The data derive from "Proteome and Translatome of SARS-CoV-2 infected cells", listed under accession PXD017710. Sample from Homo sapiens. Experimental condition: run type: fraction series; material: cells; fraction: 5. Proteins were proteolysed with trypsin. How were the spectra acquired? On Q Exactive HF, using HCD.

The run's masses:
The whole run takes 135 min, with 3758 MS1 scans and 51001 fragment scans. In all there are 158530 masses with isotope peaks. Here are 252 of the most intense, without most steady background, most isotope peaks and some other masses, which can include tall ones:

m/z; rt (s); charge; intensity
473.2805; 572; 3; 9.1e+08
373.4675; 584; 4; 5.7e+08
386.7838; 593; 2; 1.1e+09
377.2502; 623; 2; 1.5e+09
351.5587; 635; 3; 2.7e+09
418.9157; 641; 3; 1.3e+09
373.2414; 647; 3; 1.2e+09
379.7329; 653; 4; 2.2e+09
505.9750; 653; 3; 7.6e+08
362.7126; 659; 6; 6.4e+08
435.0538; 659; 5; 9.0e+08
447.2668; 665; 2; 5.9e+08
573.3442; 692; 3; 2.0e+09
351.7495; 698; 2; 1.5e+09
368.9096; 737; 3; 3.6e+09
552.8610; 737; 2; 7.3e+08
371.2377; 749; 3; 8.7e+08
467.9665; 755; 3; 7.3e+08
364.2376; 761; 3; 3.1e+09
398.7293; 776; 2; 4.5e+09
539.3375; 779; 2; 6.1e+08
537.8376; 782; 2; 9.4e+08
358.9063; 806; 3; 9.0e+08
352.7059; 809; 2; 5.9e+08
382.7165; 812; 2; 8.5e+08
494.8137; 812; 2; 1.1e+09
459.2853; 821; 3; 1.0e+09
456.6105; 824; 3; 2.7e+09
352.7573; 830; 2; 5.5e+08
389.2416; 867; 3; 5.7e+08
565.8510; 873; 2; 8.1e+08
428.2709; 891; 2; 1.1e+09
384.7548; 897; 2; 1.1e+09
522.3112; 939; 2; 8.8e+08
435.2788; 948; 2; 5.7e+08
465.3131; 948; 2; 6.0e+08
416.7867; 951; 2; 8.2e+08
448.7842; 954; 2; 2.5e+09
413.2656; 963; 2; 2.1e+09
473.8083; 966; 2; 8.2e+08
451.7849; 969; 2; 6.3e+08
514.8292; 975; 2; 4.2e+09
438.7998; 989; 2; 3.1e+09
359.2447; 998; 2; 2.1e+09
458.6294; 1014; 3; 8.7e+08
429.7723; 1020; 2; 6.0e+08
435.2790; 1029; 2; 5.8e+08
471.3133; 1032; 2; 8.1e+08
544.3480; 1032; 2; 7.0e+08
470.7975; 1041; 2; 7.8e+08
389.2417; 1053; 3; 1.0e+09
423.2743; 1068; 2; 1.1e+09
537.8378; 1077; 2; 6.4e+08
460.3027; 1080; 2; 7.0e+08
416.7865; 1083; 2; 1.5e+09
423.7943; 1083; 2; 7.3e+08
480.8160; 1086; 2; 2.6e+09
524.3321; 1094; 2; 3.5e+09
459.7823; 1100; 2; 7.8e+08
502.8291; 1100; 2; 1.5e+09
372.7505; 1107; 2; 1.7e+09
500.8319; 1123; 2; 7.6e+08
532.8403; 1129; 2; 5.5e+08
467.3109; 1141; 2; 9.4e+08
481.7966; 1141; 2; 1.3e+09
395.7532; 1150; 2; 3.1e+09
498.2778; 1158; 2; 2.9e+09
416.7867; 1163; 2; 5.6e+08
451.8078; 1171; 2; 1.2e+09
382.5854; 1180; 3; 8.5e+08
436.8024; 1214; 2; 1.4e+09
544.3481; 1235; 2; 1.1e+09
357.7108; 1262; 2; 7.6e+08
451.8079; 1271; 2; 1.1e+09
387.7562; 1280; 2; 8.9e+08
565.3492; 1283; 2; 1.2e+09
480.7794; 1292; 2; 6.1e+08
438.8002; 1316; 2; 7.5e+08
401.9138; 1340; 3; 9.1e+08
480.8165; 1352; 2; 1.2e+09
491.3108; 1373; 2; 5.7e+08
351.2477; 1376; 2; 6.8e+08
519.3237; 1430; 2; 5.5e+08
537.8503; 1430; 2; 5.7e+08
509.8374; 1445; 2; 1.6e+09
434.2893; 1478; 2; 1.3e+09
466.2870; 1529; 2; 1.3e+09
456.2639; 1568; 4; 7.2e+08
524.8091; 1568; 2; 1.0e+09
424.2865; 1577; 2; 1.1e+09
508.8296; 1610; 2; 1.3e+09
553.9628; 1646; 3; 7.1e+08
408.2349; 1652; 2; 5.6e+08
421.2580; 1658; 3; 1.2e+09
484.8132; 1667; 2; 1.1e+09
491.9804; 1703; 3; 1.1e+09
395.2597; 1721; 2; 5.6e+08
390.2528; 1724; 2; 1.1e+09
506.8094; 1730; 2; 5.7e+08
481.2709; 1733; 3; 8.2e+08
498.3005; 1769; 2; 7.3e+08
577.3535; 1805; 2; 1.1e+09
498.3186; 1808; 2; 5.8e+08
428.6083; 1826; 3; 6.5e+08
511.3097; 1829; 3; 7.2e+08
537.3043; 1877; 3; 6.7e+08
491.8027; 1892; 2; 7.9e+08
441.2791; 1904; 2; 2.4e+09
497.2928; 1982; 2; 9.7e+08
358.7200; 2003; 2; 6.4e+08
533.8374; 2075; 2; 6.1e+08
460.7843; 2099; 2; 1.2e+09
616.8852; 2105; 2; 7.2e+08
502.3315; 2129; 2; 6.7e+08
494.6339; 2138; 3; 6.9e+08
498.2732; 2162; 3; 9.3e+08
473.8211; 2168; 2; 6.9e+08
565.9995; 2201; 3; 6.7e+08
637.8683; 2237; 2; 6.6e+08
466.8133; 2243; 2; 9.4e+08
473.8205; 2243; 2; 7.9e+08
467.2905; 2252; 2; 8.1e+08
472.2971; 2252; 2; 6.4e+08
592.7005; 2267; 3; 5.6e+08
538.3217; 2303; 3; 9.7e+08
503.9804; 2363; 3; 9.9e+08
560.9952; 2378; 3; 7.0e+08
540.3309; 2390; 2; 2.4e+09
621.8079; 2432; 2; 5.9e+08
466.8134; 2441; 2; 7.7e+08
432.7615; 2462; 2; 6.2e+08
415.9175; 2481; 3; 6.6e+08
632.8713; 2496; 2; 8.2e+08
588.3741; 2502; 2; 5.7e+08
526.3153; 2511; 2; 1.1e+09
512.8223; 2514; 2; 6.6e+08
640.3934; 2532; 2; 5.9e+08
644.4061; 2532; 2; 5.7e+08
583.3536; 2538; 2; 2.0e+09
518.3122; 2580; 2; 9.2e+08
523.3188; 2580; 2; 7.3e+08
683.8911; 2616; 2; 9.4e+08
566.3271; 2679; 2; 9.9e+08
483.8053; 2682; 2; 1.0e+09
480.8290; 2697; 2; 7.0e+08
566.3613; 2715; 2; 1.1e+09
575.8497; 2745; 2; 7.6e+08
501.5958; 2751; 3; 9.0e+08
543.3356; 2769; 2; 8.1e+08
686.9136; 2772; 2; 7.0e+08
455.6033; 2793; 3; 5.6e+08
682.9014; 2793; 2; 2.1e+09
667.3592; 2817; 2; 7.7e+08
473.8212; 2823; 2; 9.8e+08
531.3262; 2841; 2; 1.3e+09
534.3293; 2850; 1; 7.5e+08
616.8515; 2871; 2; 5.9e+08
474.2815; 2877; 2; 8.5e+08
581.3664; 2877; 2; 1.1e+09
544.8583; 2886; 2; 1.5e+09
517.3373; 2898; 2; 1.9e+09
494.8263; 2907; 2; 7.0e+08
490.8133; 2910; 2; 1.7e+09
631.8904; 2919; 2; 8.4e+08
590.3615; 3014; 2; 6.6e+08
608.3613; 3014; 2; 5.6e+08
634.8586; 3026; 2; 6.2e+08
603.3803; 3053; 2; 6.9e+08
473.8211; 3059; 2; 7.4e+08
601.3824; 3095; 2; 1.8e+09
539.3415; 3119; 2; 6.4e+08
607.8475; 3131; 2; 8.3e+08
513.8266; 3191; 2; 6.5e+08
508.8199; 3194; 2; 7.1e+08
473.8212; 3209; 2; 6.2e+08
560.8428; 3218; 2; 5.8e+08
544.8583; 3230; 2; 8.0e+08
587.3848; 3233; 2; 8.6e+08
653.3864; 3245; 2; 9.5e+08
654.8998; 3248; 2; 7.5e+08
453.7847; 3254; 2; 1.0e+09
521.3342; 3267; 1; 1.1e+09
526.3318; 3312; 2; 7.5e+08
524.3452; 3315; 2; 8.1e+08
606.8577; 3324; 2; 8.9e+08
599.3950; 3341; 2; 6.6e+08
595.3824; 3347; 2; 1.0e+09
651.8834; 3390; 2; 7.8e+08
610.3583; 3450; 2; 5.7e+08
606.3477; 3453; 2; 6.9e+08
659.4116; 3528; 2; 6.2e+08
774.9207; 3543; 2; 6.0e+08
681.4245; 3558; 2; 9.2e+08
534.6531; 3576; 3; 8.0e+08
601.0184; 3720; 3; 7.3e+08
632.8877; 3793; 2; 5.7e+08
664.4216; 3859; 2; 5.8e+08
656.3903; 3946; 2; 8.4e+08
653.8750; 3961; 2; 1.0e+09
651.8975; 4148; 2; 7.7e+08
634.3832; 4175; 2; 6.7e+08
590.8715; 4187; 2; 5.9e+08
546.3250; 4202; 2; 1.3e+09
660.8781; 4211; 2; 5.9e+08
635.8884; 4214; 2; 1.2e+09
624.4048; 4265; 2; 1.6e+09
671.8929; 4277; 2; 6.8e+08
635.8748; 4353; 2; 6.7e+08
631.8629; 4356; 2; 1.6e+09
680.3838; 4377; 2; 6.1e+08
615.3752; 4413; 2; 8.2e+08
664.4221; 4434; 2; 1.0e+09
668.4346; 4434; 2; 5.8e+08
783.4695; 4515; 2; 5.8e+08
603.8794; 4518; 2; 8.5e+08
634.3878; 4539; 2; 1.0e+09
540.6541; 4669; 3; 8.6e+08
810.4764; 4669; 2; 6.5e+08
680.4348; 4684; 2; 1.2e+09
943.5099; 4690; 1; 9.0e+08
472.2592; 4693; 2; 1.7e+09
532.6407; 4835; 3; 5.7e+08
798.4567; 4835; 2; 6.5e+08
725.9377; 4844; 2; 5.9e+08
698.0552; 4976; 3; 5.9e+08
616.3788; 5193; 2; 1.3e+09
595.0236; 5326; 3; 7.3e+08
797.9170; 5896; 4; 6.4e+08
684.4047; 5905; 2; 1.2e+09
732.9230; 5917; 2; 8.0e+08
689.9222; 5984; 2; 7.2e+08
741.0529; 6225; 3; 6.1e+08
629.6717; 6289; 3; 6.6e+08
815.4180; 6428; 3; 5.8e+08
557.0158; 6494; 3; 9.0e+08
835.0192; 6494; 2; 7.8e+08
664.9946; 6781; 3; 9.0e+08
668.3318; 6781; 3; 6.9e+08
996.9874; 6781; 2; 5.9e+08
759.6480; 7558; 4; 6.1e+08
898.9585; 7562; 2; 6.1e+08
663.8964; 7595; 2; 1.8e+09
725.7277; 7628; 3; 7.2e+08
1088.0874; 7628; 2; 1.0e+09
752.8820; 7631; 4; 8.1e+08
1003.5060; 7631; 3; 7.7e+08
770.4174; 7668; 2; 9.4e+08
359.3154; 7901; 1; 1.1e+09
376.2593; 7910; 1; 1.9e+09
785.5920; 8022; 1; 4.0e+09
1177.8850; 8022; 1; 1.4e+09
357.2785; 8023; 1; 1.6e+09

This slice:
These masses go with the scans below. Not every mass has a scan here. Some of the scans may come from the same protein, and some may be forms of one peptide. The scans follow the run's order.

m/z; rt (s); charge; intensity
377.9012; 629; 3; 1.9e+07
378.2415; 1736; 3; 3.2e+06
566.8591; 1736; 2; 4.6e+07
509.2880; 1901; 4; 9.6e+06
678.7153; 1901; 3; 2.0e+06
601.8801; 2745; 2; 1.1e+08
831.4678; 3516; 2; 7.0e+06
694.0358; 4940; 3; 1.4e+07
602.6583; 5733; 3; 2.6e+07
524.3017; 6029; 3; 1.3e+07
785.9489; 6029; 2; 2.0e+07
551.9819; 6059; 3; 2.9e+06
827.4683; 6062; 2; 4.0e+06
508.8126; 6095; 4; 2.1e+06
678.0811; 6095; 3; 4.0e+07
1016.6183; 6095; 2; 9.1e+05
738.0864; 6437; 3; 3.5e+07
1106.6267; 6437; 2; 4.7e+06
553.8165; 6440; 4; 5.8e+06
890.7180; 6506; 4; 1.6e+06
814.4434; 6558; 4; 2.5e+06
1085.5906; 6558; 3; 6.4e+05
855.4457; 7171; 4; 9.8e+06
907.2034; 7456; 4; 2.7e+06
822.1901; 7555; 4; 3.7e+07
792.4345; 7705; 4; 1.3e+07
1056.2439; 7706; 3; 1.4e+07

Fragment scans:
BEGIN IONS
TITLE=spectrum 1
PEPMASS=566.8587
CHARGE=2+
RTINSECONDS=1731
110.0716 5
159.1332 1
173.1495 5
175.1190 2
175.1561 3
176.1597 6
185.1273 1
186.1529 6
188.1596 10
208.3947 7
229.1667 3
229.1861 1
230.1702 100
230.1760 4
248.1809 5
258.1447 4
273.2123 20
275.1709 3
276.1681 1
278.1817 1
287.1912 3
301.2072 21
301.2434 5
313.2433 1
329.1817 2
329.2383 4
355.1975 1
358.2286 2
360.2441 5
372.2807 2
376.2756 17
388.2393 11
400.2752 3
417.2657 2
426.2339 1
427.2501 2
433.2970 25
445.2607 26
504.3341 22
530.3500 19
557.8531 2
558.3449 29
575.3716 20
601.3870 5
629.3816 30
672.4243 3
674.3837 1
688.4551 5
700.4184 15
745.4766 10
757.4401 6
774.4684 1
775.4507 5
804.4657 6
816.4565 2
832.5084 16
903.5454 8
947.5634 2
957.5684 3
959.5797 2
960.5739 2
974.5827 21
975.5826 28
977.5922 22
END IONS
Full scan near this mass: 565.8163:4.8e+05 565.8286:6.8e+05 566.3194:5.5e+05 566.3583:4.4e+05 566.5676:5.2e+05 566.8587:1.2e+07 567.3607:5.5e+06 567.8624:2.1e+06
Match: [+229.1629]-ASGLAAGK[+229.1629] [99%]
Peak assignments: 376.2756 (y(1) +K[+229.1629]); 433.2970 (y(2) +G); 504.3341 (y(3) +A); 575.3716 (y(4) +A); 688.4551 (y(5) +L); 745.4766 (y(6) +G); 832.5084 (y(7) +S); 301.2072 (b(1) +[+229.1629]-A); 388.2393 (b(2) +S); 445.2607 (b(3) +G); 558.3449 (b(4) +L); 629.3816 (b(5) +A); 700.4184 (b(6) +A); 757.4401 (b(7) +G); 427.2501 (b(3)-H2O); 273.2123 (a(1)); 360.2441 (a(2)); 417.2657 (a(3)); 530.3500 (a(4)); 601.3870 (a(5)); 672.4243 (a(6)); 557.8531 (precursor-H2O++); 185.1273 (internal-LA); 258.1447 (internal-SGL); 329.1817 (internal-SGLA); 230.1702 (whole tag)

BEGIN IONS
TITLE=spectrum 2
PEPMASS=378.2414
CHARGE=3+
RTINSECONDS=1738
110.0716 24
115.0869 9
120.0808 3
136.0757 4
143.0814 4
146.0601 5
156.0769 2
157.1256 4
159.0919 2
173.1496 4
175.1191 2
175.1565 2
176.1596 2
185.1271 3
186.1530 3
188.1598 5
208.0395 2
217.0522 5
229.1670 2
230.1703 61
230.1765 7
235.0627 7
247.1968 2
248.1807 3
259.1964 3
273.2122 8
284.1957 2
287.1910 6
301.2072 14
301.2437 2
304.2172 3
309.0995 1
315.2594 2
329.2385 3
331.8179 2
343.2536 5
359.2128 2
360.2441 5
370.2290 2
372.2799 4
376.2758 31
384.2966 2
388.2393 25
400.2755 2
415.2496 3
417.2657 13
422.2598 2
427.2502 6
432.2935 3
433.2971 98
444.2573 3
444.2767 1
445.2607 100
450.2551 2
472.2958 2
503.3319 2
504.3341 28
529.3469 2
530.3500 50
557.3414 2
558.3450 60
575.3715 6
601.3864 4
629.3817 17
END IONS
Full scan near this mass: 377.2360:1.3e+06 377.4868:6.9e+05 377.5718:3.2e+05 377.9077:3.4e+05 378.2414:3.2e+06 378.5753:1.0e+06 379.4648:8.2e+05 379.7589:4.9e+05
The same neutral mass as scan 1, in a different charge state and at about the same time. The peaks in common include scan 1's b(2), b(3), b(4), b(5), y(1), y(2), y(3) and y(4).
Match: [+229.1629]-ASGLAAGK[+229.1629] [99%]
Peak assignments: 376.2758 (y(1) +K[+229.1629]); 433.2971 (y(2) +G); 504.3341 (y(3) +A); 575.3715 (y(4) +A); 301.2072 (b(1) +[+229.1629]-A); 388.2393 (b(2) +S); 445.2607 (b(3) +G); 558.3450 (b(4) +L); 629.3817 (b(5) +A); 370.2290 (b(2)-H2O); 427.2502 (b(3)-H2O); 273.2122 (a(1)); 360.2441 (a(2)); 417.2657 (a(3)); 530.3500 (a(4)); 601.3864 (a(5)); 115.0869 (internal-AA-CO); 143.0814 (internal-AA); 185.1271 (internal-LA); 230.1703 (whole tag)

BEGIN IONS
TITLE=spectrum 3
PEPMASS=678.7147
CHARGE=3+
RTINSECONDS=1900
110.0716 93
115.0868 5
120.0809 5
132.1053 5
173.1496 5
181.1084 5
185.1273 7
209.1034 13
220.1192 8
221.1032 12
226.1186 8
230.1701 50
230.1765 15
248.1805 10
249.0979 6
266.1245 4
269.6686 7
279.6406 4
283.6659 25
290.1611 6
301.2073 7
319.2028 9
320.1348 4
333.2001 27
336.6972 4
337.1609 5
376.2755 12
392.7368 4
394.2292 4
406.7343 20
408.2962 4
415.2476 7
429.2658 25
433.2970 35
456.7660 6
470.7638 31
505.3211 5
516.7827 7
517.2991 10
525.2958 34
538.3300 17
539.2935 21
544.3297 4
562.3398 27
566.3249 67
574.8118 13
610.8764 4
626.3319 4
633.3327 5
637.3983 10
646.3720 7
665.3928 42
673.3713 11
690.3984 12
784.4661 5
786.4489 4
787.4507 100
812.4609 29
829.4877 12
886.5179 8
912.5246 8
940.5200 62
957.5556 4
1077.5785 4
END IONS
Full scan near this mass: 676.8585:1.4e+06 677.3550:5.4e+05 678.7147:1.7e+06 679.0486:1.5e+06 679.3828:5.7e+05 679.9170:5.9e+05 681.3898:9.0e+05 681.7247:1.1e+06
Match: [+229.1629]-AQHVFQHAVPQEGK[+229.1629] [99%]
Peak assignments: 376.2755 (y(1) +K[+229.1629]); 433.2970 (y(2) +G); 562.3398 (y(3) +E); 690.3984 (y(4) +Q); 787.4507 (y(5) +P); 394.2292 (y(5)++); 886.5179 (y(6) +V); 957.5556 (y(7) +A); 301.2073 (b(1) +[+229.1629]-A); 429.2658 (b(2) +Q); 566.3249 (b(3) +H); 283.6659 (b(3)++); 665.3928 (b(4) +V); 333.2001 (b(4)++); 812.4609 (b(5) +F); 406.7343 (b(5)++); 940.5200 (b(6) +Q); 470.7638 (b(6)++); 1077.5785 (b(7) +H); 539.2935 (b(7)++); 574.8118 (b(8)++ +A); 544.3297 (y(3)-H2O); 673.3713 (y(4)-NH3); 336.6972 (y(4)-H2O++); 538.3300 (a(3)); 637.3983 (a(4)); 784.4661 (a(5)); 912.5246 (a(6)); 181.1084 (internal-HA-CO); 209.1034 (internal-HA); 226.1186 (internal-PQ); 266.1245 (internal-QH); 337.1609 (internal-QHA); 110.0716 (H immonium); 120.0809 (F immonium); 230.1701 (whole tag)

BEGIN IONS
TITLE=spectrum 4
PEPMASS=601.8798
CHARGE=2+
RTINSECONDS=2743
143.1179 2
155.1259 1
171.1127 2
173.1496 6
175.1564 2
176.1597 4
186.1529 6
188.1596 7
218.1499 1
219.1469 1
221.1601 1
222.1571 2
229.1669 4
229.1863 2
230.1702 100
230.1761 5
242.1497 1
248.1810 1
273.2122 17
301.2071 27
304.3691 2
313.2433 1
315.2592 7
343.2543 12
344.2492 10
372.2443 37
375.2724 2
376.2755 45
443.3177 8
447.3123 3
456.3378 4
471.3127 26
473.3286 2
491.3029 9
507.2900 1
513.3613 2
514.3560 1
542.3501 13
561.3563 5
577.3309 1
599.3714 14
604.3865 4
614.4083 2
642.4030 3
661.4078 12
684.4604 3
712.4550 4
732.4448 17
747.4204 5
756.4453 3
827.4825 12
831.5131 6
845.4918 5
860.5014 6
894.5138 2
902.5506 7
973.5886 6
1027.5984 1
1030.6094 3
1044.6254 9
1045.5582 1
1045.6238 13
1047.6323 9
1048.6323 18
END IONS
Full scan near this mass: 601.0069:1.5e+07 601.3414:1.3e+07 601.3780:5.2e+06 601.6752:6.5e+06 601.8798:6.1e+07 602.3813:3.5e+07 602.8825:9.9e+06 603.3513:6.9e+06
Match: [+229.1629]-AAVAGLDK[+229.1629] [99%]
Peak assignments: 376.2755 (y(1) +K[+229.1629]); 491.3029 (y(2) +D); 604.3865 (y(3) +L); 661.4078 (y(4) +G); 732.4448 (y(5) +A); 831.5131 (y(6) +V); 902.5506 (y(7) +A); 301.2071 (b(1) +[+229.1629]-A); 372.2443 (b(2) +A); 471.3127 (b(3) +V); 542.3501 (b(4) +A); 599.3714 (b(5) +G); 712.4550 (b(6) +L); 827.4825 (b(7) +D); 273.2122 (a(1)); 344.2492 (a(2)); 443.3177 (a(3)); 514.3560 (a(4)); 684.4604 (a(6)); 143.1179 (internal-AV-CO); 171.1127 (internal-AV); 242.1497 (internal-AVA); 230.1702 (whole tag)

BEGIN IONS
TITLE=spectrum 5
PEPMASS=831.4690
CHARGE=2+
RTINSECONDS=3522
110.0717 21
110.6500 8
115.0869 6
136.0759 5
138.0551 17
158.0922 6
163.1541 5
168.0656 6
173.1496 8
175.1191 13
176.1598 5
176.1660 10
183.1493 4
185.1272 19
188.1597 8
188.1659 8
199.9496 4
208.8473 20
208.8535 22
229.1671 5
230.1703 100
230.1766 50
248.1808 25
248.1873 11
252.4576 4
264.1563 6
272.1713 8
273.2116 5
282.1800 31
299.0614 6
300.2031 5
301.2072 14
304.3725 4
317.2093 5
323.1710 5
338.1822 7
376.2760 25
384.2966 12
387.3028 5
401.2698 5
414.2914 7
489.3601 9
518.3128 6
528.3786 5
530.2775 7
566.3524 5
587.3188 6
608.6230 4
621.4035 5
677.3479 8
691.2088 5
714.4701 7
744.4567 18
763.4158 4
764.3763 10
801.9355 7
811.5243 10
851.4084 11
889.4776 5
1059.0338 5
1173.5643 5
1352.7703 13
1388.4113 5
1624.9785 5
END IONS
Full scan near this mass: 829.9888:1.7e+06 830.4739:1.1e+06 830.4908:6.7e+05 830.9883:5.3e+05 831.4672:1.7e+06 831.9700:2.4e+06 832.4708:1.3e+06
Match: [+229.1629]-ENGFSSPPQIK[+229.1629] [85%]
Peak assignments: 376.2760 (y(1) +K[+229.1629]); 489.3601 (y(2) +I); 714.4701 (y(4) +PQ); 811.5243 (y(5) +P); 530.2775 (b(3) +[+229.1629]-ENG); 677.3479 (b(4) +F); 764.3763 (b(5) +S); 851.4084 (b(6) +S); 1173.5643 (b(9) +PPQ); 230.1703 (whole tag)

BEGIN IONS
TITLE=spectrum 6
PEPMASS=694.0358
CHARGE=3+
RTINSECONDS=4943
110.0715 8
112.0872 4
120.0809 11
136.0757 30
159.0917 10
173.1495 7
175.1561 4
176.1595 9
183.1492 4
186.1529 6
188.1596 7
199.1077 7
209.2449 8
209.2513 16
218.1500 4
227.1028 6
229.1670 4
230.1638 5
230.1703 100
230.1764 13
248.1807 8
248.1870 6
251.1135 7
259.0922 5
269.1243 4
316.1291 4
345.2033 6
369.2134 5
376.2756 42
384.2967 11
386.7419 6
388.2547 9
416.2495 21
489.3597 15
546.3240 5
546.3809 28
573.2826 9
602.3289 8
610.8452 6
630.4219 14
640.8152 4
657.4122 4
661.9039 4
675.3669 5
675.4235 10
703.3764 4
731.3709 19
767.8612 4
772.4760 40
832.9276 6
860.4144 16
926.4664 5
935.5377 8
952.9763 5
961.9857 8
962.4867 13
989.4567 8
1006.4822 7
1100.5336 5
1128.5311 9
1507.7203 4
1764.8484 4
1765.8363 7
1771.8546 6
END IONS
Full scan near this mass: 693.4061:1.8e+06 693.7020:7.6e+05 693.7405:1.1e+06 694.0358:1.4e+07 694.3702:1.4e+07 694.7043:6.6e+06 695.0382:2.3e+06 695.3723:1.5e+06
Match: [+229.1629]-WWEEERYPEGIK[+229.1629] [99%]
Peak assignments: 376.2756 (y(1) +K[+229.1629]); 489.3597 (y(2) +I); 546.3809 (y(3) +G); 675.4235 (y(4) +E); 772.4760 (y(5) +P); 386.7419 (y(5)++); 935.5377 (y(6) +Y); 546.3240 (y(7)++ +R); 610.8452 (y(8)++ +E); 675.3669 (y(9)++ +E); 832.9276 (y(11)++ +WE); 416.2495 (b(1) +[+229.1629]-W); 602.3289 (b(2) +W); 731.3709 (b(3) +E); 860.4144 (b(4) +E); 989.4567 (b(5) +E); 573.2826 (b(6)++ +R); 767.8612 (b(9)++ +YPE); 657.4122 (y(4)-H2O); 1128.5311 (b(6)-NH3); 388.2547 (a(1)); 703.3764 (a(3)); 199.1077 (internal-PE-CO); 227.1028 (internal-PE); 259.0922 (internal-EE); 316.1291 (internal-WE); 112.0872 (R-NH3 immonium); 136.0757 (Y immonium); 159.0917 (W immonium); 230.1703 (whole tag)

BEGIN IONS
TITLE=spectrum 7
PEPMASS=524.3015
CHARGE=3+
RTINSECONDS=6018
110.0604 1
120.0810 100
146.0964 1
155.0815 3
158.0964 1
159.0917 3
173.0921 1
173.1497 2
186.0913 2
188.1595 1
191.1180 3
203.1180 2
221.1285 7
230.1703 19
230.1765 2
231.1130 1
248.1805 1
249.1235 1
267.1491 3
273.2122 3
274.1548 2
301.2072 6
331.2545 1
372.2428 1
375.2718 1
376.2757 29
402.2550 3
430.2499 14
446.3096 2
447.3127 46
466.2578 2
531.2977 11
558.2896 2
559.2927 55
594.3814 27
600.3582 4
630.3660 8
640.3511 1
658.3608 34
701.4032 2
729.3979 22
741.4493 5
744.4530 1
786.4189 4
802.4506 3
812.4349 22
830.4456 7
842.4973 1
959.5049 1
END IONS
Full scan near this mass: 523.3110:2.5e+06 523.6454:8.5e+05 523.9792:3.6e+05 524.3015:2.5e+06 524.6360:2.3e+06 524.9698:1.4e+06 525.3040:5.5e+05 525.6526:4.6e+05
Match: [+229.1629]-AEEVATFFAK[+229.1629] [99%]
Peak assignments: 376.2757 (y(1) +K[+229.1629]); 447.3127 (y(2) +A); 594.3814 (y(3) +F); 741.4493 (y(4) +F); 842.4973 (y(5) +T); 301.2072 (b(1) +[+229.1629]-A); 430.2499 (b(2) +E); 559.2927 (b(3) +E); 658.3608 (b(4) +V); 729.3979 (b(5) +A); 830.4456 (b(6) +T); 640.3511 (b(4)-H2O); 812.4349 (b(6)-H2O); 959.5049 (b(7)-H2O); 273.2122 (a(1)); 402.2550 (a(2)); 531.2977 (a(3)); 630.3660 (a(4)); 701.4032 (a(5)); 802.4506 (a(6)); 155.0815 (internal-AT-H2O); 173.0921 (internal-AT); 221.1285 (internal-TF-CO); 231.1130 (internal-TF-H2O); 249.1235 (internal-TF); 120.0810 (F immonium); 230.1703 (whole tag)

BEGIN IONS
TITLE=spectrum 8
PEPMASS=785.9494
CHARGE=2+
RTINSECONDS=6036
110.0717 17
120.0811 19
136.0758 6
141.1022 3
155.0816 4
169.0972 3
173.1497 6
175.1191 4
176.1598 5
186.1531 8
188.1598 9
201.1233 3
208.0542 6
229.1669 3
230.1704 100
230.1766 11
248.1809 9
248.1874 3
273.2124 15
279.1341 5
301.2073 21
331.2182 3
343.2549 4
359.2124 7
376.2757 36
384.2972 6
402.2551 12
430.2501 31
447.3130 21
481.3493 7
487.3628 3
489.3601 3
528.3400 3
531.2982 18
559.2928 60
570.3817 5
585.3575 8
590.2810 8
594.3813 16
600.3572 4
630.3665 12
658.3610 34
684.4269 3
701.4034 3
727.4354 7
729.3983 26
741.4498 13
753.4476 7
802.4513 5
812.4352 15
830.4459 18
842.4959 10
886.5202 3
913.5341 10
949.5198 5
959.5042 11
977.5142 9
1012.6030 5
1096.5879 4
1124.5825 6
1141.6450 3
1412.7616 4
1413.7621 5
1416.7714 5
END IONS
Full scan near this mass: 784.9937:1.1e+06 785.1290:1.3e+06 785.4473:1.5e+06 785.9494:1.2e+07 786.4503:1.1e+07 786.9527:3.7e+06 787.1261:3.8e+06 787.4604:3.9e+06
Same neutral mass as scan 7, in a different charge state and at about the same time. Shared peaks include scan 7's b(4), b(5), b(6), y(1), y(2), y(3), y(4) and y(5).
Match: [+229.1629]-AEEVATFFAK[+229.1629] [99%]
Peak assignments: 376.2757 (y(1) +K[+229.1629]); 447.3130 (y(2) +A); 594.3813 (y(3) +F); 741.4498 (y(4) +F); 842.4959 (y(5) +T); 913.5341 (y(6) +A); 1012.6030 (y(7) +V); 1141.6450 (y(8) +E); 301.2073 (b(1) +[+229.1629]-A); 430.2501 (b(2) +E); 559.2928 (b(3) +E); 658.3610 (b(4) +V); 729.3983 (b(5) +A); 830.4459 (b(6) +T); 977.5142 (b(7) +F); 1124.5825 (b(8) +F); 812.4352 (b(6)-H2O); 959.5042 (b(7)-H2O); 273.2124 (a(1)); 402.2551 (a(2)); 531.2982 (a(3)); 630.3665 (a(4)); 701.4034 (a(5)); 802.4513 (a(6)); 949.5198 (a(7)); 1096.5879 (a(8)); 120.0811 (F immonium); 230.1704 (whole tag)

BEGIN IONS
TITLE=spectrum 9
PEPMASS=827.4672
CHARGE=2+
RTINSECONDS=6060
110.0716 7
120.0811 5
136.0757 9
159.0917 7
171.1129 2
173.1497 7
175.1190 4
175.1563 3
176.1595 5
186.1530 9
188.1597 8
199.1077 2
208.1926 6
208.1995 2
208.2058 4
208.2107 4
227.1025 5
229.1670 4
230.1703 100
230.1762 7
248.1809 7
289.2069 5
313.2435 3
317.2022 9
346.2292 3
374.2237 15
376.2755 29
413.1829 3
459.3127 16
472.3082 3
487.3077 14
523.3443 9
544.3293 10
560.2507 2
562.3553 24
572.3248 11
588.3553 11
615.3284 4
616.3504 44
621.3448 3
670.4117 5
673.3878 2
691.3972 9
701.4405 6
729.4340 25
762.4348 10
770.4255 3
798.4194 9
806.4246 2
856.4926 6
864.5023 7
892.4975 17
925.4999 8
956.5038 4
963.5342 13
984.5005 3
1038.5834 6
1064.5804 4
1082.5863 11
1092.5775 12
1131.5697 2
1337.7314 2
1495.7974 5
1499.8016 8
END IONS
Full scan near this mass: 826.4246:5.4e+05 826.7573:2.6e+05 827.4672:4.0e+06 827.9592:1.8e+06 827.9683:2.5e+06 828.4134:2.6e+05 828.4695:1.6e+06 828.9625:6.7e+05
Match: [+229.1629]-SGLELYAEWK[+229.1629] [99%]
Peak assignments: 376.2755 (y(1) +K[+229.1629]); 562.3553 (y(2) +W); 691.3972 (y(3) +E); 762.4348 (y(4) +A); 925.4999 (y(5) +Y); 1038.5834 (y(6) +L); 1337.7314 (y(9) +GLE); 317.2022 (b(1) +[+229.1629]-S); 374.2237 (b(2) +G); 487.3077 (b(3) +L); 616.3504 (b(4) +E); 729.4340 (b(5) +L); 892.4975 (b(6) +Y); 963.5342 (b(7) +A); 1092.5775 (b(8) +E); 673.3878 (y(3)-H2O); 289.2069 (a(1)); 346.2292 (a(2)); 459.3127 (a(3)); 588.3553 (a(4)); 701.4405 (a(5)); 864.5023 (a(6)); 1064.5804 (a(8)); 171.1129 (internal-GL); 136.0757 (Y immonium); 159.0917 (W immonium); 230.1703 (whole tag)

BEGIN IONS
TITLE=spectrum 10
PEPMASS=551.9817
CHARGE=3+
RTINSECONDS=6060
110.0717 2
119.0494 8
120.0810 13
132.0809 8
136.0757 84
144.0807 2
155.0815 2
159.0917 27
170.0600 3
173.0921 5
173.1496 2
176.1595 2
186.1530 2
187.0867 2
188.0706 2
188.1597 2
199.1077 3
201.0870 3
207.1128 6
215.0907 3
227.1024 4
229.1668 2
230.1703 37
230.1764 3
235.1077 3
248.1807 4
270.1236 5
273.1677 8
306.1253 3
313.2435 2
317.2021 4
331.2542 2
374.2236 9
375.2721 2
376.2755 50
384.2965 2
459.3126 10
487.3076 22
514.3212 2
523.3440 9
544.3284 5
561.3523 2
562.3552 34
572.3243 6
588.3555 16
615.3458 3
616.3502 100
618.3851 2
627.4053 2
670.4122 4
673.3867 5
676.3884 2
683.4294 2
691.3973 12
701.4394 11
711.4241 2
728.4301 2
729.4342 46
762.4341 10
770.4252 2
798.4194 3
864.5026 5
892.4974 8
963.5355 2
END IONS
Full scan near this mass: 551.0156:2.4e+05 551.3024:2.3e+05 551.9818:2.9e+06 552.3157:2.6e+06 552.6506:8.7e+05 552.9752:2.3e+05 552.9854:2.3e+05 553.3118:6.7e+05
Same neutral mass as scan 9, in a different charge state and at about the same time. Shared peaks include that scan's b(4), b(5), b(6), b(7), y(1), y(2), y(3) and y(4).
Match: [+229.1629]-SGLELYAEWK[+229.1629] [99%]
Peak assignments: 376.2755 (y(1) +K[+229.1629]); 562.3552 (y(2) +W); 691.3973 (y(3) +E); 762.4341 (y(4) +A); 317.2021 (b(1) +[+229.1629]-S); 374.2236 (b(2) +G); 487.3076 (b(3) +L); 616.3502 (b(4) +E); 729.4342 (b(5) +L); 892.4974 (b(6) +Y); 963.5355 (b(7) +A); 273.1677 (y(2)-NH3++); 673.3867 (y(3)-H2O); 711.4241 (b(5)-H2O); 459.3126 (a(3)); 588.3555 (a(4)); 701.4394 (a(5)); 864.5026 (a(6)); 173.0921 (internal-AE-CO); 201.0870 (internal-AE); 207.1128 (internal-YA-CO); 235.1077 (internal-YA); 136.0757 (Y immonium); 159.0917 (W immonium); 230.1703 (whole tag)

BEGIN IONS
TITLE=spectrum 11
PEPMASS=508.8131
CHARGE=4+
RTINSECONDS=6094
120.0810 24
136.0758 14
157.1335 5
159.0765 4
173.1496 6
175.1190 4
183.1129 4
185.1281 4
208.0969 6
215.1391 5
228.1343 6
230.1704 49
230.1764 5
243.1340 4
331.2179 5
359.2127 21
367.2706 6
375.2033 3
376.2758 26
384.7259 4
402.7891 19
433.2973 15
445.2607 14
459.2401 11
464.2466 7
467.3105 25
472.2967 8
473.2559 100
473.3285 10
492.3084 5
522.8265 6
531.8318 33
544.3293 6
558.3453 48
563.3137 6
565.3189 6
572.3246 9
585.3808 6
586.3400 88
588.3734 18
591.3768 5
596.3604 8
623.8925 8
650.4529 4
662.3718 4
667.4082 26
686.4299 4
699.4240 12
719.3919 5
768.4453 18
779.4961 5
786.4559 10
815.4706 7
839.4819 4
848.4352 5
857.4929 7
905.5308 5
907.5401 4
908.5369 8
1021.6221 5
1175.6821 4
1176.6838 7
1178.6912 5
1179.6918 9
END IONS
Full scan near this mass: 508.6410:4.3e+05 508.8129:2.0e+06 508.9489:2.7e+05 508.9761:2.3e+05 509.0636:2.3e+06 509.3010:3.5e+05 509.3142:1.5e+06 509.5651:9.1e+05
Match: [+229.1629]-ENLISALEEAK[+229.1629]K[+229.1629] [99%]
Peak assignments: 376.2758 (y(1) +K[+229.1629]); 367.2706 (y(2)++ +K[+229.1629]); 402.7891 (y(3)++ +A); 467.3105 (y(4)++ +E); 531.8318 (y(5)++ +E); 588.3734 (y(6)++ +L); 623.8925 (y(7)++ +A); 667.4082 (y(8)++ +S); 359.2127 (b(1) +[+229.1629]-E); 473.2559 (b(2) +N); 586.3400 (b(3) +L); 699.4240 (b(4) +I); 786.4559 (b(5) +S); 857.4929 (b(6) +A); 522.8265 (y(5)-H2O++); 768.4453 (b(5)-H2O); 839.4819 (b(6)-H2O); 331.2179 (a(1)); 445.2607 (a(2)); 558.3453 (a(3)); 157.1335 (internal-AL-CO); 159.0765 (internal-SA); 185.1281 (internal-AL); 215.1391 (internal-LE-CO); 228.1343 (internal-NL); 243.1340 (internal-LE); 230.1704 (whole tag)

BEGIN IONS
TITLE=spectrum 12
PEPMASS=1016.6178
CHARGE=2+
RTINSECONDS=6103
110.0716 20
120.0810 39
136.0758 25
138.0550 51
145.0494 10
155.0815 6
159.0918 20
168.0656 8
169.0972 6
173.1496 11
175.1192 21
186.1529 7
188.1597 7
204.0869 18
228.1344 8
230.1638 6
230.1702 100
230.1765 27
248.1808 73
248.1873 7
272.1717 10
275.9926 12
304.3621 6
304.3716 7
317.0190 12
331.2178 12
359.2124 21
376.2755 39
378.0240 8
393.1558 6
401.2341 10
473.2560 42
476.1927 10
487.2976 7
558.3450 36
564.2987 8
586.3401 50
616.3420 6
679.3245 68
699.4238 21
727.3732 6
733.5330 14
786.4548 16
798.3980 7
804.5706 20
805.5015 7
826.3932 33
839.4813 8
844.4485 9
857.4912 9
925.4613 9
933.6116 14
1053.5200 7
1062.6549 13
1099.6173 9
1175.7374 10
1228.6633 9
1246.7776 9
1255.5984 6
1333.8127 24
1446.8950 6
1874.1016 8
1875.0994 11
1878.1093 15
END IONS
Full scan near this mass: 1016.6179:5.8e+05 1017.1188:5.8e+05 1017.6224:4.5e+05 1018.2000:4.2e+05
Same neutral mass as scan 11, in a different charge state and at about the same time. The peaks in common include that scan's b(1), b(2), b(3), b(4), b(5), b(6) and y(1).
Match: [+229.1629]-ENLISALEEAK[+229.1629]K[+229.1629] [99%]
Peak assignments: 376.2755 (y(1) +K[+229.1629]); 733.5330 (y(2) +K[+229.1629]); 804.5706 (y(3) +A); 933.6116 (y(4) +E); 1062.6549 (y(5) +E); 1175.7374 (y(6) +L); 1246.7776 (y(7) +A); 1333.8127 (y(8) +S); 1446.8950 (y(9) +I); 359.2124 (b(1) +[+229.1629]-E); 473.2560 (b(2) +N); 586.3401 (b(3) +L); 699.4238 (b(4) +I); 786.4548 (b(5) +S); 857.4912 (b(6) +A); 1099.6173 (b(8) +LE); 1228.6633 (b(9) +E); 839.4813 (b(6)-H2O); 331.2178 (a(1)); 558.3450 (a(3)); 230.1702 (whole tag)

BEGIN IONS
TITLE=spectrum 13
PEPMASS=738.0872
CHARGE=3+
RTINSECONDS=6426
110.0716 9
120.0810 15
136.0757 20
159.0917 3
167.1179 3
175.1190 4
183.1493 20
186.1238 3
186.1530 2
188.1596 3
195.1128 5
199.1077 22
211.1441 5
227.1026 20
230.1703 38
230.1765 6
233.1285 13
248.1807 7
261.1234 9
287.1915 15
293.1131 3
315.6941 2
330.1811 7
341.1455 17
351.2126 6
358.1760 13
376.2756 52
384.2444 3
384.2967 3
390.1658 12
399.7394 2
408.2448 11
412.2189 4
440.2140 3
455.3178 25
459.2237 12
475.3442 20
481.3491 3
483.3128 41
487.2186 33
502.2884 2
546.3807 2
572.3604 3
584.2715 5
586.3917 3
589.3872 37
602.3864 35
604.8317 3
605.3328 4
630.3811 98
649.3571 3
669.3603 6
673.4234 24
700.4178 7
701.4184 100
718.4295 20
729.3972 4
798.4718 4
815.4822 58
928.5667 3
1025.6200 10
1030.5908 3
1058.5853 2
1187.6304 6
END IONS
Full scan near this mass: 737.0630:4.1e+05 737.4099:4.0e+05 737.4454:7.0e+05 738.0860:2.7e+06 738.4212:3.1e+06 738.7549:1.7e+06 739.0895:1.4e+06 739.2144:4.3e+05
Match: [+229.1629]-GPVFAPPYEPLPENVK[+229.1629] [99%]
Peak assignments: 376.2756 (y(1) +K[+229.1629]); 475.3442 (y(2) +V); 589.3872 (y(3) +N); 718.4295 (y(4) +E); 815.4822 (y(5) +P); 408.2448 (y(5)++); 928.5667 (y(6) +L); 1025.6200 (y(7) +P); 287.1915 (b(1) +[+229.1629]-G); 384.2444 (b(2) +P); 483.3128 (b(3) +V); 630.3811 (b(4) +F); 701.4184 (b(5) +A); 798.4718 (b(6) +P); 1058.5853 (b(8) +PY); 1187.6304 (b(9) +E); 572.3604 (y(3)-NH3); 700.4178 (y(4)-H2O); 455.3178 (a(3)); 602.3864 (a(4)); 673.4234 (a(5)); 1030.5908 (a(8)); 167.1179 (internal-PP-CO); 183.1493 (internal-PL-CO); 195.1128 (internal-PP); 199.1077 (internal-EP-CO); 211.1441 (internal-PL); 227.1026 (internal-EP); 233.1285 (internal-PY-CO); 261.1234 (internal-PY); 293.1131 (internal-YE); 341.1455 (internal-PEN); 358.1760 (internal-PPY); 390.1658 (internal-PYE); 440.2140 (internal-PENV); 487.2186 (internal-PPYE); 584.2715 (internal-PPYEP); 120.0810 (F immonium); 136.0757 (Y immonium); 230.1703 (whole tag)

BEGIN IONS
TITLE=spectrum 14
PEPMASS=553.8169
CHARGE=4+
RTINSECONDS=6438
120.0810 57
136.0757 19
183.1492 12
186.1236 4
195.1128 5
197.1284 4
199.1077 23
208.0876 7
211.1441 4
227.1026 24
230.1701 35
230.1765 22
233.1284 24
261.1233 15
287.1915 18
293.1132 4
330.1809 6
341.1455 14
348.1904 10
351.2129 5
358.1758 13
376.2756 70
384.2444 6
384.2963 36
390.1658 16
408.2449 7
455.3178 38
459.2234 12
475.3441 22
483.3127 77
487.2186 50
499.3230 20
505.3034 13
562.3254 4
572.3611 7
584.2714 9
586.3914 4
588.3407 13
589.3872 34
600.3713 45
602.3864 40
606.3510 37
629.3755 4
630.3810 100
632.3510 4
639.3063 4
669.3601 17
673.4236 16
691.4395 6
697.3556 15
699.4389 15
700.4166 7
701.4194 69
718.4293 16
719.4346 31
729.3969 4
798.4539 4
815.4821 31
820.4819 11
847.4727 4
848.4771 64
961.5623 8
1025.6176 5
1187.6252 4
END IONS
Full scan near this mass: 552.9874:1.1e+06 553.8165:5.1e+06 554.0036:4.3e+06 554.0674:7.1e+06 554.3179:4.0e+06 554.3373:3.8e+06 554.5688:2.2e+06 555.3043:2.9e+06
The same neutral mass as scan 13, in a different charge state and at about the same time. The peaks in common include that scan's b(9), y(1), y(2), y(3), y(4), y(5), y(5)++ and y(7).
Match: [+229.1629]-GPVFAPPYEPLPENVK[+229.1629] [99%]
Peak assignments: 376.2756 (y(1) +K[+229.1629]); 475.3441 (y(2) +V); 589.3872 (y(3) +N); 718.4293 (y(4) +E); 815.4821 (y(5) +P); 408.2449 (y(5)++); 1025.6176 (y(7) +PL); 287.1915 (b(1) +[+229.1629]-G); 384.2444 (b(2) +P); 483.3127 (b(3) +V); 630.3810 (b(4) +F); 701.4194 (b(5) +A); 1187.6252 (b(9)); 572.3611 (y(3)-NH3); 700.4166 (y(4)-H2O); 798.4539 (y(5)-NH3); 455.3178 (a(3)); 602.3864 (a(4)); 673.4236 (a(5)); 183.1492 (internal-PL-CO); 195.1128 (internal-PP); 197.1284 (internal-PV); 199.1077 (internal-EP-CO); 211.1441 (internal-PL); 227.1026 (internal-EP); 233.1284 (internal-PY-CO); 261.1233 (internal-PY); 293.1132 (internal-YE); 341.1455 (internal-PEN); 358.1758 (internal-PPY); 390.1658 (internal-PYE); 487.2186 (internal-PPYE); 584.2714 (internal-PPYEP); 697.3556 (internal-PPYEPL); 120.0810 (F immonium); 136.0757 (Y immonium); 230.1701 (whole tag)

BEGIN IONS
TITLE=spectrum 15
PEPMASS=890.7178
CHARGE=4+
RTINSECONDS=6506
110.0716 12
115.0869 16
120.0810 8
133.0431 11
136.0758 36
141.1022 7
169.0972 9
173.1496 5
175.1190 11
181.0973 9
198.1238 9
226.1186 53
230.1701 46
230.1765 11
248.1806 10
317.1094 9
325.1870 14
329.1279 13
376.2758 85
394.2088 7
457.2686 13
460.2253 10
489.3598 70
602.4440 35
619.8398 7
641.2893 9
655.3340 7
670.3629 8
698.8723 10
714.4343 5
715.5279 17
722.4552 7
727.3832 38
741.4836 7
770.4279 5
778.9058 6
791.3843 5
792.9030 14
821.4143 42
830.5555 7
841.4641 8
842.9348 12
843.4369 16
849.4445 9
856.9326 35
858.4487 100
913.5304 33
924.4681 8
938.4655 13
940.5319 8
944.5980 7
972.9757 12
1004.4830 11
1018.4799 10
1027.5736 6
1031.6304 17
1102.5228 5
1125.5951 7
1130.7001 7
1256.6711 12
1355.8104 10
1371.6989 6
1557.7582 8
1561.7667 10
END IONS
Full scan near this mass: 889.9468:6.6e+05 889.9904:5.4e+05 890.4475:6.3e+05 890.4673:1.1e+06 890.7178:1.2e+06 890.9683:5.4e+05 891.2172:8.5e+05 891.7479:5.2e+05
Match: [+229.1629]-RLLEGDGGPNTGGMGAYC[+57.0215]PAPQVSNDLLLK[+229.1629] selected as M+1 [99%]
Peak assignments: 376.2758 (y(1) +K[+229.1629]); 489.3598 (y(2) +L); 602.4440 (y(3) +L); 715.5279 (y(4) +L); 830.5555 (y(5) +D); 944.5980 (y(6) +N); 1031.6304 (y(7) +S); 1130.7001 (y(8) +V); 1355.8104 (y(10) +PQ); 741.4836 (b(4)); 913.5304 (b(6) +GD); 457.2686 (b(6)++); 1027.5736 (b(8) +GG); 619.8398 (b(10)++ +PN); 670.3629 (b(11)++ +T); 698.8723 (b(12)++ +G); 727.3832 (b(13)++ +G); 792.9030 (b(14)++ +M); 821.4143 (b(15)++ +G); 856.9326 (b(16)++ +A); 938.4655 (b(17)++ +Y); 1018.4799 (b(18)++ +C[+57.0215]); 1102.5228 (b(20)++ +PA); 141.1022 (internal-PA-CO); 169.0972 (internal-PA); 198.1238 (internal-PQ-CO); 226.1186 (internal-PQ); 317.1094 (internal-SND); 325.1870 (internal-PQV); 329.1279 (internal-C[+57.0215]PA); 394.2088 (internal-PAPQ); 641.2893 (internal-PQVSND); 133.0431 (C(cam) immonium); 136.0758 (Y immonium); 230.1701 (whole tag)

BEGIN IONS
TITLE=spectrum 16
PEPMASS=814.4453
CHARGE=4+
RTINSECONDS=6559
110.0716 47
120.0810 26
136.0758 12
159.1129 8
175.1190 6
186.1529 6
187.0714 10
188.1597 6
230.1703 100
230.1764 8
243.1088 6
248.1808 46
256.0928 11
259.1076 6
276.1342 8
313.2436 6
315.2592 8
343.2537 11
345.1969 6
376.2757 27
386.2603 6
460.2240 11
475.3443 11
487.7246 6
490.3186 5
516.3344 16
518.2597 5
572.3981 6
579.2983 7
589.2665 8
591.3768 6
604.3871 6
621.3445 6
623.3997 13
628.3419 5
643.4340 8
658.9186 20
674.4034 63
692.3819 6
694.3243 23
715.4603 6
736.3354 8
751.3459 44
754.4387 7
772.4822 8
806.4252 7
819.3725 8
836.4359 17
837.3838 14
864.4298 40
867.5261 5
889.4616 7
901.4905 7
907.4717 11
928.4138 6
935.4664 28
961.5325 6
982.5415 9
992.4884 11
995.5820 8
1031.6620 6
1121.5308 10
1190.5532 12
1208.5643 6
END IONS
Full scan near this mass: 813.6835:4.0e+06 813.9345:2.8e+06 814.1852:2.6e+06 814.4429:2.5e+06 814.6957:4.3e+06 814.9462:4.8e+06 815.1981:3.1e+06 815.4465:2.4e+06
Match: [+229.1629]-YGEDGLAGESVEFQNLATLK[+229.1629]PSNK[+229.1629] [99%]
Peak assignments: 376.2757 (y(1) +K[+229.1629]); 490.3186 (y(2) +N); 674.4034 (y(4) +PS); 1031.6620 (y(5) +K[+229.1629]); 516.3344 (y(5)++); 623.3997 (y(7)++ +TL); 658.9186 (y(8)++ +A); 715.4603 (y(9)++ +L); 772.4822 (y(10)++ +N); 579.2983 (b(3) +[+229.1629]-YGE); 694.3243 (b(4) +D); 751.3459 (b(5) +G); 864.4298 (b(6) +L); 935.4664 (b(7) +A); 992.4884 (b(8) +G); 1121.5308 (b(9) +E); 1208.5643 (b(10) +S); 1190.5532 (b(10)-H2O); 836.4359 (a(6)); 907.4717 (a(7)); 187.0714 (internal-GE); 243.1088 (internal-QN); 276.1342 (internal-FQ); 572.3981 (internal-TLK[+229.1629]); 643.4340 (internal-ATLK[+229.1629]); 120.0810 (F immonium); 136.0758 (Y immonium); 230.1703 (whole tag)

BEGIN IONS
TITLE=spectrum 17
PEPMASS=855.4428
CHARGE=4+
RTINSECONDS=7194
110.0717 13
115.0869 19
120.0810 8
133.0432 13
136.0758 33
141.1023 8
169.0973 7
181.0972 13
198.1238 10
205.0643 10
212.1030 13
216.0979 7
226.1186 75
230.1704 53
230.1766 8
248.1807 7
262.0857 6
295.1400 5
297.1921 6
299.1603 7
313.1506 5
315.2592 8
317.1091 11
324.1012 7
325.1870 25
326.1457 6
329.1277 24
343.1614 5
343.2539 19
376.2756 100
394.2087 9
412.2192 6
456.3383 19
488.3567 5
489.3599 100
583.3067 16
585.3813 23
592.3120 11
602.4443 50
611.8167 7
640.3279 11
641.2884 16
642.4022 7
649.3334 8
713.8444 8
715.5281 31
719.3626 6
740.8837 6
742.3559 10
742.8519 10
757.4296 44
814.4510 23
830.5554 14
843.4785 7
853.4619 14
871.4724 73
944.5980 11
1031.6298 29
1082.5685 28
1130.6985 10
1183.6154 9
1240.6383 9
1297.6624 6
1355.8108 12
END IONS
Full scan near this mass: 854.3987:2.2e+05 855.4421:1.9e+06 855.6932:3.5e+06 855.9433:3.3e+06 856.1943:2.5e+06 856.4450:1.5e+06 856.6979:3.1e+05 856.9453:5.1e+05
Match: [+229.1629]-LLEGDGGPNTGGM[+15.9949]GAYC[+57.0215]PAPQVSNDLLLK[+229.1629] [99%]
Peak assignments: 376.2756 (y(1) +K[+229.1629]); 489.3599 (y(2) +L); 602.4443 (y(3) +L); 715.5281 (y(4) +L); 830.5554 (y(5) +D); 944.5980 (y(6) +N); 1031.6298 (y(7) +S); 1130.6985 (y(8) +V); 1355.8108 (y(10) +PQ); 343.2539 (b(1) +[+229.1629]-L); 456.3383 (b(2) +L); 585.3813 (b(3) +E); 642.4022 (b(4) +G); 757.4296 (b(5) +D); 814.4510 (b(6) +G); 871.4724 (b(7) +G); 1082.5685 (b(9) +PN); 1183.6154 (b(10) +T); 1240.6383 (b(11) +G); 1297.6624 (b(12) +G); 853.4619 (b(7)-H2O); 315.2592 (a(1)); 843.4785 (a(7)); 141.1023 (internal-PA-CO); 169.0973 (internal-PA); 198.1238 (internal-PQ-CO); 205.0643 (internal-GM[+15.9949]); 212.1030 (internal-PN); 216.0979 (internal-NT); 226.1186 (internal-PQ); 262.0857 (internal-GGM[+15.9949]); 295.1400 (internal-PNT-H2O); 313.1506 (internal-PNT); 317.1091 (internal-SND); 324.1012 (internal-YC[+57.0215]); 325.1870 (internal-PQV); 326.1457 (internal-GGPN); 329.1277 (internal-C[+57.0215]PA); 343.1614 (internal-NDL); 394.2087 (internal-PAPQ); 412.2192 (internal-PQVS); 641.2884 (internal-PQVSND); 133.0432 (C(cam) immonium); 136.0758 (Y immonium); 230.1704 (whole tag)

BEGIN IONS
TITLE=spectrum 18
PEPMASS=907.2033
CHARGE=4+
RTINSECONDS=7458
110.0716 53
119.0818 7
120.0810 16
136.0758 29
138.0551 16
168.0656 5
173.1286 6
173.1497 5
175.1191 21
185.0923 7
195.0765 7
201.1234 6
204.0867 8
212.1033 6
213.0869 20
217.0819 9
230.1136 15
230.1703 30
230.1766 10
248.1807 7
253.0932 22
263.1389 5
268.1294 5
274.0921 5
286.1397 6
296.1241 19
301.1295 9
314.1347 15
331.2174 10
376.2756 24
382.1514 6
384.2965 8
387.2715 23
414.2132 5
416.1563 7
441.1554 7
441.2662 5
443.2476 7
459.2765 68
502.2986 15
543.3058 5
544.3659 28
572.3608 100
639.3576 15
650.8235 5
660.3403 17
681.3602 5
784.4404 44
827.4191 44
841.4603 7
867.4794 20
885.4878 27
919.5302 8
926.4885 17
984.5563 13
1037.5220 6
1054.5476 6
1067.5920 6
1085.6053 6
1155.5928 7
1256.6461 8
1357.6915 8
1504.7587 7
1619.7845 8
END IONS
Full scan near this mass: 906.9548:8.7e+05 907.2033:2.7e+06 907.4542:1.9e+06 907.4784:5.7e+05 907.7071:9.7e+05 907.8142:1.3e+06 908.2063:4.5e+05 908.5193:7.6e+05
Match: [+229.1629]-TQIPDTVTQYSELYHDFTTTQVGMHDIVR selected as M+1 [99%]
Peak assignments: 175.1191 (y(1) +R); 387.2715 (y(3) +IV); 502.2986 (y(4) +D); 639.3576 (y(5) +H); 827.4191 (y(7) +GM); 414.2132 (y(7)++); 926.4885 (y(8) +V); 1054.5476 (y(9) +Q); 1155.5928 (y(10) +T); 1256.6461 (y(11) +T); 1357.6915 (y(12) +T); 1504.7587 (y(13) +F); 1619.7845 (y(14) +D); 331.2174 (b(1) +[+229.1629]-T); 459.2765 (b(2) +Q); 572.3608 (b(3) +I); 784.4404 (b(5) +PD); 885.4878 (b(6) +T); 984.5563 (b(7) +V); 1085.6053 (b(8) +T); 1037.5220 (y(9)-NH3); 441.2662 (b(2)-H2O); 867.4794 (b(6)-H2O); 1067.5920 (b(8)-H2O); 544.3659 (a(3)); 173.1286 (internal-TV-CO); 185.0923 (internal-PD-CO); 201.1234 (internal-TV); 212.1033 (internal-TQ-H2O); 213.0869 (internal-PD); 217.0819 (internal-DT); 230.1136 (internal-TQ); 253.0932 (internal-HD); 296.1241 (internal-PDT-H2O); 301.1295 (internal-YH); 314.1347 (internal-PDT); 416.1563 (internal-YHD); 441.1554 (internal-GMHD); 110.0716 (H immonium); 120.0810 (F immonium); 136.0758 (Y immonium); 230.1703 (whole tag)

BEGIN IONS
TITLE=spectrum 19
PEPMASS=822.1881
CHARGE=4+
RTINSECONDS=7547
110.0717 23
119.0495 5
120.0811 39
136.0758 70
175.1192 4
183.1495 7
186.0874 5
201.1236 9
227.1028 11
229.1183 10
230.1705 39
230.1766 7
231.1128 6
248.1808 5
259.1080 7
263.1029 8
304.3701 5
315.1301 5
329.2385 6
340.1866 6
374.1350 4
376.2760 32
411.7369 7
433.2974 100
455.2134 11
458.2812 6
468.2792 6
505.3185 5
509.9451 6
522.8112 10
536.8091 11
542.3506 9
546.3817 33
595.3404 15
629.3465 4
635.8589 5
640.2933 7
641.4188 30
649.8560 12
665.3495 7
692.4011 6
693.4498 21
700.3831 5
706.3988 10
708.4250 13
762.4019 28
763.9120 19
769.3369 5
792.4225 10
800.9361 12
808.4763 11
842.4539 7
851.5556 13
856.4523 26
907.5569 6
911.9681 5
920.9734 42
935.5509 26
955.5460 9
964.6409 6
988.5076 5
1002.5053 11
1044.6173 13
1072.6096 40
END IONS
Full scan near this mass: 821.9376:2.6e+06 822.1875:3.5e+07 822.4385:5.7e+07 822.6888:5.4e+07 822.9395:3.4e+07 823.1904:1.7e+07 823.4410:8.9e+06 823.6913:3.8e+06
Match: [+229.1629]-VEHINLHPELDGQEYVVEFDFLGK[+229.1629] [99%]
Peak assignments: 376.2760 (y(1) +K[+229.1629]); 433.2974 (y(2) +G); 546.3817 (y(3) +L); 693.4498 (y(4) +F); 808.4763 (y(5) +D); 955.5460 (y(6) +F); 329.2385 (b(1) +[+229.1629]-V); 458.2812 (b(2) +E); 595.3404 (b(3) +H); 708.4250 (b(4) +I); 411.7369 (b(5)++ +N); 935.5509 (b(6) +L); 468.2792 (b(6)++); 1072.6096 (b(7) +H); 536.8091 (b(7)++); 649.8560 (b(9)++ +PE); 706.3988 (b(10)++ +L); 763.9120 (b(11)++ +D); 792.4225 (b(12)++ +G); 856.4523 (b(13)++ +Q); 920.9734 (b(14)++ +E); 1002.5053 (b(15)++ +Y); 911.9681 (b(14)-H2O++); 907.5569 (a(6)); 1044.6173 (a(7)); 186.0874 (internal-GQ); 201.1236 (internal-LD-CO); 227.1028 (internal-PE); 229.1183 (internal-LD); 263.1029 (internal-FD); 315.1301 (internal-GQE); 340.1866 (internal-PEL); 455.2134 (internal-PELD); 640.2933 (internal-PELDGQ); 110.0717 (H immonium); 120.0811 (F immonium); 136.0758 (Y immonium); 230.1705 (whole tag)

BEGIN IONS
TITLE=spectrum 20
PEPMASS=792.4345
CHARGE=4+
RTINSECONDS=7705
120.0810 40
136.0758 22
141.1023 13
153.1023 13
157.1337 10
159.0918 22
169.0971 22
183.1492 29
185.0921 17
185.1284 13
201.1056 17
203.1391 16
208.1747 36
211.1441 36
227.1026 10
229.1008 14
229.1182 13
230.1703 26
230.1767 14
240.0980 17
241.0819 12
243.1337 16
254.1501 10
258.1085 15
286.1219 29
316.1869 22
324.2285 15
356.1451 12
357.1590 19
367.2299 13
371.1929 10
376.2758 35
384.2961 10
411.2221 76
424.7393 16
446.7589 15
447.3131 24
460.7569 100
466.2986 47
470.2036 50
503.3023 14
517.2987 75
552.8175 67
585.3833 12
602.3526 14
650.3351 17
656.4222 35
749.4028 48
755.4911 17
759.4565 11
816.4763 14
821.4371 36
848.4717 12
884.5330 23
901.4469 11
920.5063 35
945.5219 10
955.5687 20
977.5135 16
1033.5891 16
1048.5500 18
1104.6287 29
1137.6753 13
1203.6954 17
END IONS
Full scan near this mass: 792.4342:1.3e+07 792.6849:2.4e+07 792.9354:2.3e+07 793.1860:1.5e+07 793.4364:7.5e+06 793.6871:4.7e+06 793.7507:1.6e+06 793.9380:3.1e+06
Match: [+229.1629]-HVPEEVLAVLEQEPIILPAWDPMGALA [90%]
Peak assignments: 203.1391 (y(2) +LA); 367.2299 (b(1) +[+229.1629]-H); 466.2986 (b(2) +V); 821.4371 (b(5) +PEE); 411.2221 (b(5)++); 920.5063 (b(6) +V); 460.7569 (b(6)++); 1033.5891 (b(7) +L); 517.2987 (b(7)++); 1104.6287 (b(8) +A); 552.8175 (b(8)++); 1203.6954 (b(9) +V); 602.3526 (b(9)++); 185.1284 (y(2)-H2O); 286.1219 (internal-PMG); 324.2285 (internal-PII); 356.1451 (internal-PEE); 357.1590 (internal-PMGA); 371.1929 (internal-LEQ); 470.2036 (internal-PAWD); 159.0918 (W immonium); 230.1703 (whole tag)

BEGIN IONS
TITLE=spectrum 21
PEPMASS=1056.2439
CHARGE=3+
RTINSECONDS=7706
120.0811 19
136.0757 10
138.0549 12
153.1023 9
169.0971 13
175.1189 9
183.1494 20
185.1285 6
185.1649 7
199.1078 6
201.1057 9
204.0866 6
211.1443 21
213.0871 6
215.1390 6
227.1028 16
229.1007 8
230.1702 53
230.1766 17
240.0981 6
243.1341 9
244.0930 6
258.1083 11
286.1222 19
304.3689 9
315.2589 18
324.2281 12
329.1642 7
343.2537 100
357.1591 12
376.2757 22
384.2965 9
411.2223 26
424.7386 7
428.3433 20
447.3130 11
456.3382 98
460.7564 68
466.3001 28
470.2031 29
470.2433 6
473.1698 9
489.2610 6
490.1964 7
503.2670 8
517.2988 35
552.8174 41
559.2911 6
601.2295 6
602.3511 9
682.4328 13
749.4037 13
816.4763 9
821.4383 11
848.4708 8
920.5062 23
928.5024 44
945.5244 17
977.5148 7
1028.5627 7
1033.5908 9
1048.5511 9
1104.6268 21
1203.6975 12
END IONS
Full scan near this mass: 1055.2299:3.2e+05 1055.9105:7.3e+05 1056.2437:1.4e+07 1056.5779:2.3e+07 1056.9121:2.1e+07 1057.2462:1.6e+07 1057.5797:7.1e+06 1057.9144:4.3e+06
The same neutral mass as scan 20, at another charge and at about the same time. The peaks in common include scan 20's b(6), b(6)++, b(7), b(7)++, b(8), b(8)++, b(9) and b(9)++.
Match: [+229.1629]-HVPEEVLAVLEQEPIILPAWDPMGALA [90%]
Peak assignments: 559.2911 (y(6)); 466.3001 (b(2) +[+229.1629]-HV); 821.4383 (b(5) +PEE); 411.2223 (b(5)++); 920.5062 (b(6) +V); 460.7564 (b(6)++); 1033.5908 (b(7) +L); 517.2988 (b(7)++); 1104.6268 (b(8) +A); 552.8174 (b(8)++); 1203.6975 (b(9) +V); 602.3511 (b(9)++); 185.1285 (y(2)-H2O); 286.1222 (internal-PMG); 324.2281 (internal-PII); 357.1591 (internal-PMGA); 470.2031 (internal-PAWD); 470.2433 (internal-PMGAL); 230.1702 (whole tag)

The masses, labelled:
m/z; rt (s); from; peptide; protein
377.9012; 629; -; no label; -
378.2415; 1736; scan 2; [+229.1629]-ASGLAAGK[+229.1629]; GART
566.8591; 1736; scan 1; [+229.1629]-ASGLAAGK[+229.1629]; GART
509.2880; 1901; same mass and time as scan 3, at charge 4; [+229.1629]-AQHVFQHAVPQEGK[+229.1629]; BLMH
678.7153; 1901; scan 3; [+229.1629]-AQHVFQHAVPQEGK[+229.1629]; BLMH
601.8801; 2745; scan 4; [+229.1629]-AAVAGLDK[+229.1629]; GART
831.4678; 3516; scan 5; [+229.1629]-ENGFSSPPQIK[+229.1629]; TOP1
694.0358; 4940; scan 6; [+229.1629]-WWEEERYPEGIK[+229.1629]; TOP1
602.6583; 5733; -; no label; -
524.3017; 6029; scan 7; [+229.1629]-AEEVATFFAK[+229.1629]; TOP1
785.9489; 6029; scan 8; [+229.1629]-AEEVATFFAK[+229.1629]; TOP1
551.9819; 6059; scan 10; [+229.1629]-SGLELYAEWK[+229.1629]; POLR2A
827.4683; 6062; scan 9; [+229.1629]-SGLELYAEWK[+229.1629]; POLR2A
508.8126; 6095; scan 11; [+229.1629]-ENLISALEEAK[+229.1629]K[+229.1629]; GART
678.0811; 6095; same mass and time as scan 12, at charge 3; [+229.1629]-ENLISALEEAK[+229.1629]K[+229.1629]; GART
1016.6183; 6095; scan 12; [+229.1629]-ENLISALEEAK[+229.1629]K[+229.1629]; GART
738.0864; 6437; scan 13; [+229.1629]-GPVFAPPYEPLPENVK[+229.1629]; TOP1
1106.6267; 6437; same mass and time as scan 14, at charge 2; [+229.1629]-GPVFAPPYEPLPENVK[+229.1629]; TOP1
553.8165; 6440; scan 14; [+229.1629]-GPVFAPPYEPLPENVK[+229.1629]; TOP1
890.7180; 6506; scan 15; [+229.1629]-RLLEGDGGPNTGGMGAYC[+57.0215]PAPQVSNDLLLK[+229.1629] selected as M+1; GART
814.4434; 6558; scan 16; [+229.1629]-YGEDGLAGESVEFQNLATLK[+229.1629]PSNK[+229.1629]; POLR2A
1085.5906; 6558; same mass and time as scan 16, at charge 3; [+229.1629]-YGEDGLAGESVEFQNLATLK[+229.1629]PSNK[+229.1629]; POLR2A
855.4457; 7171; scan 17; [+229.1629]-LLEGDGGPNTGGM[+15.9949]GAYC[+57.0215]PAPQVSNDLLLK[+229.1629]; GART
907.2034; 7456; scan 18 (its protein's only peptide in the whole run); [+229.1629]-TQIPDTVTQYSELYHDFTTTQVGMHDIVR selected as M+1; SLC3A1 (rests on one peptide)
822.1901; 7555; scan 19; [+229.1629]-VEHINLHPELDGQEYVVEFDFLGK[+229.1629]; TOP1
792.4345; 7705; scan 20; [+229.1629]-HVPEEVLAVLEQEPIILPAWDPMGALA; BLMH
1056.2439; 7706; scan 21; [+229.1629]-HVPEEVLAVLEQEPIILPAWDPMGALA; BLMH

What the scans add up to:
- Scans 1, 2, 4, 11, 12, 15 and 17: 5 peptides of Trifunctional purine biosynthetic protein adenosine-3 (GART, P22102). These scans cover residues 149-156, 220-249, 394-405 and 845-852 of its 1010 residues.
- Scans 3, 20 and 21: 2 peptides of Bleomycin hydrolase (BLMH, Q13867). These scans cover residues 49-62 and 428-454 of its 455 residues.
- Scans 5, 6, 7, 8, 13, 14 and 19: 5 peptides of DNA topoisomerase 1 (TOP1, P11387). These scans cover residues 107-117, 205-216, 224-239, 253-262 and 509-532 of its 765 residues.
- Scans 9, 10 and 16: 2 peptides of DNA-directed RNA polymerase II subunit RPB1 (POLR2A, P24928). These scans cover residues 194-203 and 891-914 of its 1970 residues.